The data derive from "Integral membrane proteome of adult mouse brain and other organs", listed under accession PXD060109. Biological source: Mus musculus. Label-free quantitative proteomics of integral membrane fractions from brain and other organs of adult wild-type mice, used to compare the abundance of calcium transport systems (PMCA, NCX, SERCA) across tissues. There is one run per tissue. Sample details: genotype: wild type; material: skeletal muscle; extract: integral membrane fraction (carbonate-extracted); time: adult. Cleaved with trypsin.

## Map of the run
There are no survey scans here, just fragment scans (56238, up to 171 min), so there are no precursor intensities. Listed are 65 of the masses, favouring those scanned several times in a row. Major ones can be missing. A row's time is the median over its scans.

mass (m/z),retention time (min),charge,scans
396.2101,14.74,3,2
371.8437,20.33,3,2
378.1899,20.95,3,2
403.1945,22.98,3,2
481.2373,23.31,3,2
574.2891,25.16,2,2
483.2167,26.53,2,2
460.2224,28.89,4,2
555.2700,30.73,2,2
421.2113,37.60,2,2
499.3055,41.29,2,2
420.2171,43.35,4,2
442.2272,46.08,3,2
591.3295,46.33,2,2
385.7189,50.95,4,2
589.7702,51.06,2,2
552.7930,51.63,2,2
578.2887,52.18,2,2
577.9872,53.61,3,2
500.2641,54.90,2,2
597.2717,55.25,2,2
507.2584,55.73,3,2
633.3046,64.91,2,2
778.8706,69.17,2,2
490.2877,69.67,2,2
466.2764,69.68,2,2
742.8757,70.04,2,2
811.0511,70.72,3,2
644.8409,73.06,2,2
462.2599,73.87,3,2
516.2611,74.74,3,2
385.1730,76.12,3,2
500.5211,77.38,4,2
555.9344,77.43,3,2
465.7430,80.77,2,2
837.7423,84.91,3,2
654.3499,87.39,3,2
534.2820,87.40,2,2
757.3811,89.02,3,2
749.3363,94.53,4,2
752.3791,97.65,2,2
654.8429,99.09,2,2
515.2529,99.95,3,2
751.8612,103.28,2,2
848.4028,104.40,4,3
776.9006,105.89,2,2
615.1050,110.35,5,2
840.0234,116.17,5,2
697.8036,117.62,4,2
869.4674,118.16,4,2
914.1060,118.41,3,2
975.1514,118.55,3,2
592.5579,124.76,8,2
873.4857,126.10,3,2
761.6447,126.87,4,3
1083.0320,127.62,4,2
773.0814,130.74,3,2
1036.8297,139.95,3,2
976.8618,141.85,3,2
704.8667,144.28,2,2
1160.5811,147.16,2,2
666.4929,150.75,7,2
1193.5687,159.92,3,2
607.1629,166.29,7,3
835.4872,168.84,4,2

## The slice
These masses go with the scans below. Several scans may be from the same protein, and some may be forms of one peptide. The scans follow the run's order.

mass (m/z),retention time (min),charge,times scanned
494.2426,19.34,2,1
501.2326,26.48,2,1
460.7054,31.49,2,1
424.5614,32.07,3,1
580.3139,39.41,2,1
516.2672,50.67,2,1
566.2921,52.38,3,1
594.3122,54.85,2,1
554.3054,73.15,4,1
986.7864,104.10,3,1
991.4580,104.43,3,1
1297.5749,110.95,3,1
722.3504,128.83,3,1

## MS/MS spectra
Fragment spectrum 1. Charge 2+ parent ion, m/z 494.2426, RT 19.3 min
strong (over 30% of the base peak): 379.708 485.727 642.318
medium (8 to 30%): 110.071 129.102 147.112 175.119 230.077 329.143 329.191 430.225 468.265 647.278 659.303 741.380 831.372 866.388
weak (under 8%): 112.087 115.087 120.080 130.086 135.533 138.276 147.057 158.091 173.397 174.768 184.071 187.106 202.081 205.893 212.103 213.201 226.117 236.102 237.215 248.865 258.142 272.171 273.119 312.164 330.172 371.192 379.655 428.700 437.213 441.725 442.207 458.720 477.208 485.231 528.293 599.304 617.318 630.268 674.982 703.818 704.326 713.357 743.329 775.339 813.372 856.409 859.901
Annotated peaks:
175.119 → y1
329.191 → y3
330.172 → y5²⁺
379.708 → y6²⁺
437.213 → y7²⁺
230.077 → b2
329.143 → b3
659.303 → b5
813.372 → b7
158.091 → y1-NH3
312.164 → y3-NH3
468.265 → y4-NH3
642.318 → y5-NH3
741.380 → y6-NH3
371.192 → y6-NH3²⁺
856.409 → y7-NH3
428.700 → y7-NH3²⁺
202.081 → a2
485.231 → prec-H2O²⁺
485.727 → prec-NH3²⁺
430.225 → internal-VC(pam)R
112.087 → imm(R-NH3)
Best match: NDVC(pam)RPGR
Probability: 70%

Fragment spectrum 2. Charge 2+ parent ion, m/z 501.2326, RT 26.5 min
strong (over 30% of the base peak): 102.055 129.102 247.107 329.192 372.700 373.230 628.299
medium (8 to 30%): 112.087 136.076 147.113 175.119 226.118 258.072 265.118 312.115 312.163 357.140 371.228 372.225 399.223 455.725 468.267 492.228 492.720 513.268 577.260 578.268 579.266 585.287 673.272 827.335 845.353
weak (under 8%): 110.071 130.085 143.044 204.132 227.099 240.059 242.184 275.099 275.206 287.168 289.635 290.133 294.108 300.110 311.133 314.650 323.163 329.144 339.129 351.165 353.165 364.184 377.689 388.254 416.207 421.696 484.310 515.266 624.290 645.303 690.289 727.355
Annotated peaks:
175.119 → y1
329.192 → y3
323.163 → y5²⁺
372.700 → y6²⁺
143.044 → b1
258.072 → b2
357.140 → b3
673.272 → b5
827.335 → b7
312.163 → y3-NH3
468.267 → y4-NH3
628.299 → y5-NH3
314.650 → y5-NH3²⁺
727.355 → y6-NH3
364.184 → y6-NH3²⁺
421.696 → y7-NH3²⁺
240.059 → b2-H2O
339.129 → b3-H2O
329.144 → a3
492.228 → prec-H2O²⁺
492.720 → prec-NH3²⁺
416.207 → internal-VC(cam)R
112.087 → imm(R-NH3)
Best match: (fo)-NDVC(cam)RPGR
Probability: 85%

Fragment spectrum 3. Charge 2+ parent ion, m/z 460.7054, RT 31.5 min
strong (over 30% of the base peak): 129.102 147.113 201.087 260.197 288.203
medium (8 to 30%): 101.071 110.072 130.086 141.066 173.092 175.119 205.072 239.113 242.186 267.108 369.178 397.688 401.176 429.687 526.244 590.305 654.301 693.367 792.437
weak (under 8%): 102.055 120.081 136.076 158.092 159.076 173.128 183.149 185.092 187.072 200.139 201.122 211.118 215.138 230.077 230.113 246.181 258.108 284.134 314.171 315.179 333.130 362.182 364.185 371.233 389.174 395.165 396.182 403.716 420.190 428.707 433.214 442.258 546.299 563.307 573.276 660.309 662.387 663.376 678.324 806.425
Annotated peaks:
175.119 → y1
526.244 → y4
654.301 → y5
396.182 → y6²⁺
267.108 → b2
395.165 → b3
158.092 → y1-NH3
315.179 → y3-CH4SO
590.305 → y5-CH4SO
364.185 → y6-CH4SO²⁺
102.055 → a1
239.113 → a2
428.707 → prec-CH4SO²⁺
101.071 → imm(Q)
110.072 → imm(H)
120.081 → imm(F)
Best match: (fo)-THQFM(ox)GR
Probability: 30%

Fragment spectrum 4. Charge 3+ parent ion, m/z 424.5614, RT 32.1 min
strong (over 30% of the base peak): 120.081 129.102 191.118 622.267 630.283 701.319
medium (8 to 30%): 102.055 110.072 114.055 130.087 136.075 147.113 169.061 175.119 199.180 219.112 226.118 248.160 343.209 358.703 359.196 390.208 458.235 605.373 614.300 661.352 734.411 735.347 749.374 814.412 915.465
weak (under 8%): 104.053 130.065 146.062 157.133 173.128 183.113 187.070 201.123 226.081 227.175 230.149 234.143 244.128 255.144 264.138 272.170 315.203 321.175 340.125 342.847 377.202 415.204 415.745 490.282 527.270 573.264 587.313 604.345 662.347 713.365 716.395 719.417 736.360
Annotated peaks:
175.119 → y1
390.208 → y3
527.270 → y4
264.138 → y4²⁺
614.300 → y5
713.365 → y6
814.412 → y7
915.465 → y8
458.235 → y8²⁺
321.175 → b6-NH3²⁺
201.123 → a2
110.072 → imm(H)
Best match: LDKTTVSHNTR
Probability: 90%

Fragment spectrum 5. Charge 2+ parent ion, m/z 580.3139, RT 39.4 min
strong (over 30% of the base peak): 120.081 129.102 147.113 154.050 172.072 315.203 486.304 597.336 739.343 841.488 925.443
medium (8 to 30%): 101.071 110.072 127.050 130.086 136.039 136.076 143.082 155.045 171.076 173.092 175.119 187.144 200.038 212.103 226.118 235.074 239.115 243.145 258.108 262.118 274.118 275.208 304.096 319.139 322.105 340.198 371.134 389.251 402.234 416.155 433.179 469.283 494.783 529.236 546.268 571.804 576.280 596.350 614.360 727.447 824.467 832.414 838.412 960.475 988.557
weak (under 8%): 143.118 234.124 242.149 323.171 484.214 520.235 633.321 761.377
Annotated peaks:
147.113 → y1
275.208 → y2
389.251 → y3
486.304 → y4
614.360 → y5
727.447 → y6
841.488 → y7
988.557 → y8
494.783 → y8²⁺
172.072 → b2
319.139 → b3
433.179 → b4
546.268 → b5
129.102 → y1-H2O
130.086 → y1-NH3
597.336 → y5-NH3
824.467 → y7-NH3
155.045 → b2-NH3
416.155 → b4-NH3
529.236 → b5-NH3
571.804 → prec-NH3²⁺
212.103 → internal-PN
226.118 → internal-QP
234.124 → internal-NF-CO
242.149 → internal-IQ
243.145 → internal-NK
262.118 → internal-NF
340.198 → internal-PNK
101.071 → imm(Q)
120.081 → imm(F)
Best match: GNFNIQPNKK
Probability: 99%
Further peaks fit a co-eluting peptide: AEGAAQLSEER (2+), giving y1 175.119, b3 258.108, y4 520.235, y5 633.321, y6 761.377, y7 832.414, y9 960.475

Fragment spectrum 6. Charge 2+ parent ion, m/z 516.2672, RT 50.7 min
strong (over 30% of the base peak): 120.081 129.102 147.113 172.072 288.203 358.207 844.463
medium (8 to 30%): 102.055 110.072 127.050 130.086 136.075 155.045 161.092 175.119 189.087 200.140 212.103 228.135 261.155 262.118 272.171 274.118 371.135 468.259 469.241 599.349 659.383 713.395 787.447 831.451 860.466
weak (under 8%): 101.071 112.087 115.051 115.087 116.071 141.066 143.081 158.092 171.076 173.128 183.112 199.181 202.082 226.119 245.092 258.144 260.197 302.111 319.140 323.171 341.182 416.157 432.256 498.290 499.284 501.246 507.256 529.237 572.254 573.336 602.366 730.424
Relative to scan 5, the neutral mass is about 128.09 Da lighter. Shared peaks include scan 5's b2, b3 and y1. Shifted by that mass: that scan's y3 to 261.155 (y2 here), y4 to 358.207 (y3 here), y6 to 599.349 (y5 here), y7 to 713.395 (y6 here), y8 to 860.466 (y7 here).
Annotated peaks:
147.113 → y1
261.155 → y2
358.207 → y3
599.349 → y5
713.395 → y6
860.466 → y7
172.072 → b2
319.140 → b3
129.102 → y1-H2O
130.086 → y1-NH3
341.182 → y3-NH3
468.259 → y4-H2O
469.241 → y4-NH3
155.045 → b2-NH3
302.111 → b3-NH3
416.157 → b4-NH3
529.237 → b5-NH3
507.256 → prec-H2O²⁺
101.071 → imm(Q)
120.081 → imm(F)
Best match: GNFNIQPNK
Probability: 99%

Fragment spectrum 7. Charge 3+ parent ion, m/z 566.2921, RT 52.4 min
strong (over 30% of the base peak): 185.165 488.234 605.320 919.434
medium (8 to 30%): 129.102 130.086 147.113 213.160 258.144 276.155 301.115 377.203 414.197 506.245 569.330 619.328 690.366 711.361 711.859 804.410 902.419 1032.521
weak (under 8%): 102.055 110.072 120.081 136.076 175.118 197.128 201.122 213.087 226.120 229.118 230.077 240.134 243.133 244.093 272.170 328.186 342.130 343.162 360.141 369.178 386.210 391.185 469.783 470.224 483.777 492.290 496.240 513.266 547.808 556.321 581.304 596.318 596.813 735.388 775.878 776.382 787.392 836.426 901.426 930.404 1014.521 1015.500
Annotated peaks:
147.113 → y1
276.155 → y2
391.185 → y3
488.234 → y4
483.777 → b8²⁺
547.808 → b9²⁺
605.320 → b10²⁺
711.361 → b12²⁺
775.878 → b13²⁺
129.102 → y1-H2O
130.086 → y1-NH3
258.144 → y2-H2O
470.224 → y4-H2O
414.197 → y7-NH3²⁺
735.388 → b6-NH3
596.318 → b10-H2O²⁺
596.813 → b10-NH3²⁺
342.130 → internal-PDE
102.055 → imm(E)
711.859 → b12²⁺ 13C
776.382 → b13²⁺ 13C
Best match: S(fo)RRPQVTLQDPDEK
Probability: 15%
Not ruled out: (fo)-SRRPQVTLQDPDEK (confidence 10%)
Positional isomers that this scan does not fully resolve.

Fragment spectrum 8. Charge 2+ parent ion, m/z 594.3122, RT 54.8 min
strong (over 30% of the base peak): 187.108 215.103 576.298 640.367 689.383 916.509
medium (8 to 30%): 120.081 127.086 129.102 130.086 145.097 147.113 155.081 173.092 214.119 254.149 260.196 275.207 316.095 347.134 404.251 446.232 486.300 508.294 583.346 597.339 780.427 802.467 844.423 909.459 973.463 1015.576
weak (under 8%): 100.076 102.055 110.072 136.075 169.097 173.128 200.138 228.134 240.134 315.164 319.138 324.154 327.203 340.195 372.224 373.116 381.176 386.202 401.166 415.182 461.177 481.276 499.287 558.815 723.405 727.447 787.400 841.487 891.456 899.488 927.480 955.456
Against scan 5, this peptide measures about 28.00 Da heavier. The peaks in common include scan 5's y1, y2, y4, y6 and y7. Moved by the same mass: scan 5's b3 to 347.134, b4 to 461.177.
Annotated peaks:
147.113 → y1
275.207 → y2
486.300 → y4
727.447 → y6
841.487 → y7
347.134 → b3
461.177 → b4
129.102 → y1-H2O
130.086 → y1-NH3
372.224 → y3-NH3
597.339 → y5-NH3
319.138 → a3
120.081 → imm(F)
Best match: (fo)-GNFNIQPNKK
Probability: 85%

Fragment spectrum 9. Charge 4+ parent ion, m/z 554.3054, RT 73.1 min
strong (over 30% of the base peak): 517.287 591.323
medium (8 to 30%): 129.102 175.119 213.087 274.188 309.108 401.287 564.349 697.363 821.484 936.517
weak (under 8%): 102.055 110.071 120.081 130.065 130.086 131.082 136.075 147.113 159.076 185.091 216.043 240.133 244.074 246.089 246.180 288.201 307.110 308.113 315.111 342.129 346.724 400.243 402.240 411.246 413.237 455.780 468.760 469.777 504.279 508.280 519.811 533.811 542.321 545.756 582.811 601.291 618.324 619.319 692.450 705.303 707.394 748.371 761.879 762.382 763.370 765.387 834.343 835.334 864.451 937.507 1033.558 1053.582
Annotated peaks:
175.119 → y1
288.201 → y2
401.287 → y3
564.349 → y4
692.450 → y5
346.724 → y5²⁺
821.484 → y6
411.246 → y6²⁺
936.517 → y7
468.760 → y7²⁺
1033.558 → y8
517.287 → y8²⁺
400.243 → b3
413.237 → b7²⁺
469.777 → b8²⁺
533.811 → b9²⁺
591.323 → b10²⁺
697.363 → b12²⁺
761.879 → b13²⁺
402.240 → y6-H2O²⁺
508.280 → y8-H2O²⁺
707.394 → b6-NH3
582.811 → b10-NH3²⁺
185.091 → internal-DP-CO
213.087 → internal-DP
342.129 → internal-PDE
102.055 → imm(E)
136.075 → imm(Y)
762.382 → b13²⁺ 13C
Best match: SRRPQVTLQDPDEKYLLR
Probability: 99%

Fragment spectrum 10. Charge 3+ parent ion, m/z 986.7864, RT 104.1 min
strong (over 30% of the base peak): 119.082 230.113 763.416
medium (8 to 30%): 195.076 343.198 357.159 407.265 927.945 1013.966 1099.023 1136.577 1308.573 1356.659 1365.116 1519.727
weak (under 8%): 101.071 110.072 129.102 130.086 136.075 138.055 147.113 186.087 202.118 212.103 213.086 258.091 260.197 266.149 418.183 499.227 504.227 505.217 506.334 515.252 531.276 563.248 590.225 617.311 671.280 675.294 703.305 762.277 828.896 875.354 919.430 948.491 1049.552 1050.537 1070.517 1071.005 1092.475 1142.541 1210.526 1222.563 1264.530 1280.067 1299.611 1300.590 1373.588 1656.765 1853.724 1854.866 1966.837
Annotated peaks:
147.113 → y1
260.197 → y2
407.265 → y3
506.334 → y4
763.416 → y6
948.491 → y8
1049.552 → y9
1136.577 → y10
1356.659 → y12
1519.727 → y13
828.896 → y14²⁺
927.945 → y16²⁺
1013.966 → y18²⁺
1070.517 → y19²⁺
1099.023 → y20²⁺
1142.541 → y21²⁺
1222.563 → y22²⁺
1280.067 → y23²⁺
1308.573 → y24²⁺
1365.116 → y25²⁺
230.113 → b2
343.198 → b3
515.252 → b5
129.102 → y1-H2O
130.086 → y1-NH3
919.430 → y16-NH3²⁺
212.103 → b2-H2O
213.086 → b2-NH3
202.118 → a2
186.087 → internal-GQ
258.091 → internal-PC(cam)
357.159 → internal-PC(cam)V
499.227 → internal-PTHY
504.227 → internal-PC(cam)VF
617.311 → internal-PC(cam)VFI
101.071 → imm(Q)
110.072 → imm(H)
136.075 → imm(Y)
Best match: TQLGDC(cam)SGIGDPTHYGYSTGQPC(cam)VFIK
Probability: 99%

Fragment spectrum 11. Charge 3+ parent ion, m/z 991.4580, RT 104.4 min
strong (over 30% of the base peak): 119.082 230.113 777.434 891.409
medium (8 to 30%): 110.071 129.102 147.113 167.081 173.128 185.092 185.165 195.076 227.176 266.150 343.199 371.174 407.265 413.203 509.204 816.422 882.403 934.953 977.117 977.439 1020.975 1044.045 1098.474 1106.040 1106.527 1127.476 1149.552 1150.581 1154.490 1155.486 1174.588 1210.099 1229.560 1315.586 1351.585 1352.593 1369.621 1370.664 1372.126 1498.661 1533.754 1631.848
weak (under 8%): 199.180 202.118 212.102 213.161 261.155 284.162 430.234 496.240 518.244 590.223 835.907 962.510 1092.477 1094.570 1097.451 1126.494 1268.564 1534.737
Against scan 10, the neutral mass is about 14.01 Da heavier. Recurring here: scan 10's b2, b3, y1 and y3. Shifted by that mass: scan 10's y6 to 777.434, y8 to 962.510, y10 to 1150.581, y12 to 1370.664, y13 to 1533.754.
Annotated peaks:
147.113 → y1
407.265 → y3
777.434 → y6
962.510 → y8
1150.581 → y10
1370.664 → y12
1533.754 → y13
835.907 → y14²⁺
934.953 → y16²⁺
1020.975 → y18²⁺
1106.040 → y20²⁺
1149.552 → y21²⁺
1229.560 → y22²⁺
1315.586 → y24²⁺
1372.126 → y25²⁺
230.113 → b2
343.199 → b3
1098.474 → b21²⁺
129.102 → y1-H2O
212.102 → b2-H2O
202.118 → a2
371.174 → internal-PC(pam)V
518.244 → internal-PC(pam)VF
110.071 → imm(H)
Best match: TQLGDC(cam)SGIGDPTHYGYSTGQPC(pam)VFIK
Probability: 70%

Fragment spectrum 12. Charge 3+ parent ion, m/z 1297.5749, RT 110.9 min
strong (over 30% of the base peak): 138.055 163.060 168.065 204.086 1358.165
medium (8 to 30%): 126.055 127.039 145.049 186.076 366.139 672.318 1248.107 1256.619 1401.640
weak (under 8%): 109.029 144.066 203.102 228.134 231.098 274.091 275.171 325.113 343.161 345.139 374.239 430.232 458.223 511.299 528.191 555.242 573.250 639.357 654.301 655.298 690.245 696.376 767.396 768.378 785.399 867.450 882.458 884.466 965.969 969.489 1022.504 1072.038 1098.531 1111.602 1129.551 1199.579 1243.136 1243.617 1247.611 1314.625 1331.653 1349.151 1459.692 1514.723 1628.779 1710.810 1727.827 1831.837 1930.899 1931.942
Annotated peaks:
275.171 → y2
374.239 → y3
511.299 → y4
639.357 → y5
696.376 → y6
882.458 → y7
969.489 → y8
1098.531 → y9
1199.579 → y10
1401.640 → y12
1514.723 → y13
1628.779 → y14
1727.827 → y15
231.098 → b2
345.139 → b3
458.223 → b4
573.250 → b5
672.318 → b6
785.399 → b7
884.466 → b8
1111.602 → b10
1710.810 → y15-NH3
555.242 → b5-H2O
654.301 → b6-H2O
655.298 → b6-NH3
767.396 → b7-H2O
768.378 → b7-NH3
867.450 → b8-NH3
203.102 → a2
430.232 → a4
138.055 → HexNAc fragment
144.066 → HexNAc fragment
168.065 → HexNAc-2H2O
186.076 → HexNAc-H2O
204.086 → HexNAc
366.139 → HexHexNAc
528.191 → Hex2HexNAc
1256.619 → Y0²⁺
1358.165 → Y1²⁺
1459.692 → Y2²⁺
228.134 → internal-NL
343.161 → internal-NLD
Best match: TENLDVIVNISDTESWGQHVQK plus an N-glycan near 1378 Da; its composition is open
Probability: 90%

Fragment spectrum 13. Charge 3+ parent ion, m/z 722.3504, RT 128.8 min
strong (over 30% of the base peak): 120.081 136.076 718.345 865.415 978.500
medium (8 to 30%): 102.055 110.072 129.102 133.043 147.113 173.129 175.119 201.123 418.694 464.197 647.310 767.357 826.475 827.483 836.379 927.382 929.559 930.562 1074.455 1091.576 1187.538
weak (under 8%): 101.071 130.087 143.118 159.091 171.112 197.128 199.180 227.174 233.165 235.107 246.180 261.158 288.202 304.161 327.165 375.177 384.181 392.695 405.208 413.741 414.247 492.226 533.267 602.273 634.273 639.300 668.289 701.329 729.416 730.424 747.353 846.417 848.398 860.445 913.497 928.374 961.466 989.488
Annotated peaks:
175.119 → y1
304.161 → y2
405.208 → y3
533.267 → y4
647.310 → y5
718.345 → y6
865.415 → y7
978.500 → y8
1091.576 → y9
197.128 → b2
639.300 → b6
767.357 → b7
927.382 → b8
1074.455 → b9
1187.538 → b10
961.466 → y8-NH3
199.180 → internal-LL-CO
227.174 → internal-LL
233.165 → internal-FL-CO
261.158 → internal-FL
327.165 → internal-PTQ
668.289 → internal-PEDPTQ
747.353 → internal-PTQC(cam)FL
101.071 → imm(Q)
102.055 → imm(E)
120.081 → imm(F)
133.043 → imm(C(cam))
Best match: VPEDPTQC(cam)FLLFANQTER
Probability: 99%

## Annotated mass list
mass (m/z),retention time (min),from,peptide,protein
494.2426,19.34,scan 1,NDVC(pam)RPGR (uncertain),"Atp1b2, if the peptide is right"
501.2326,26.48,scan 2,(fo)-NDVC(cam)RPGR,Atp1b2
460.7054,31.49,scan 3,(fo)-THQFM(ox)GR (only a guess),"Atp1b2, if the peptide is right"
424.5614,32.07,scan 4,LDKTTVSHNTR,Cyb5r1
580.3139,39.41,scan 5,GNFNIQPNKK,Cyb5r1
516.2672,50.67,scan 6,GNFNIQPNK,Cyb5r1
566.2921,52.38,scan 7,S(fo)RRPQVTLQDPDEK (only a guess),"Cyb5r1, if the peptide is right"
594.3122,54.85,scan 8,(fo)-GNFNIQPNKK,Cyb5r1
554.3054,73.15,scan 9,SRRPQVTLQDPDEKYLLR,Cyb5r1
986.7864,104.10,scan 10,TQLGDC(cam)SGIGDPTHYGYSTGQPC(cam)VFIK,Atp1b2
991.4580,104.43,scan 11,TQLGDC(cam)SGIGDPTHYGYSTGQPC(pam)VFIK (uncertain),"Atp1b2, if the peptide is right"
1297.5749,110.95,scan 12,"TENLDVIVNISDTESWGQHVQK with an N-glycan of about 1378 Da, composition not settled",Atp1b2
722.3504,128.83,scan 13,VPEDPTQC(cam)FLLFANQTER,Cyb5r1

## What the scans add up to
- Scans 2, 10 and 12: 3 peptides of Sodium/potassium-transporting ATPase subunit beta-2 (Atp1b2, P14231). These scans cover residues 88-109, 126-133 and 155-181 of its 290 residues. Scans 1, 3 and 11 may belong here too.
- Scans 4, 5, 6, 8, 9 and 13: 5 peptides of NADH-cytochrome b5 reductase 1 (Cyb5r1, Q9DB73). These scans cover residues 33-50, 52-62, 159-168 and 201-218 of its 305 residues. Scan 7 may belong here too.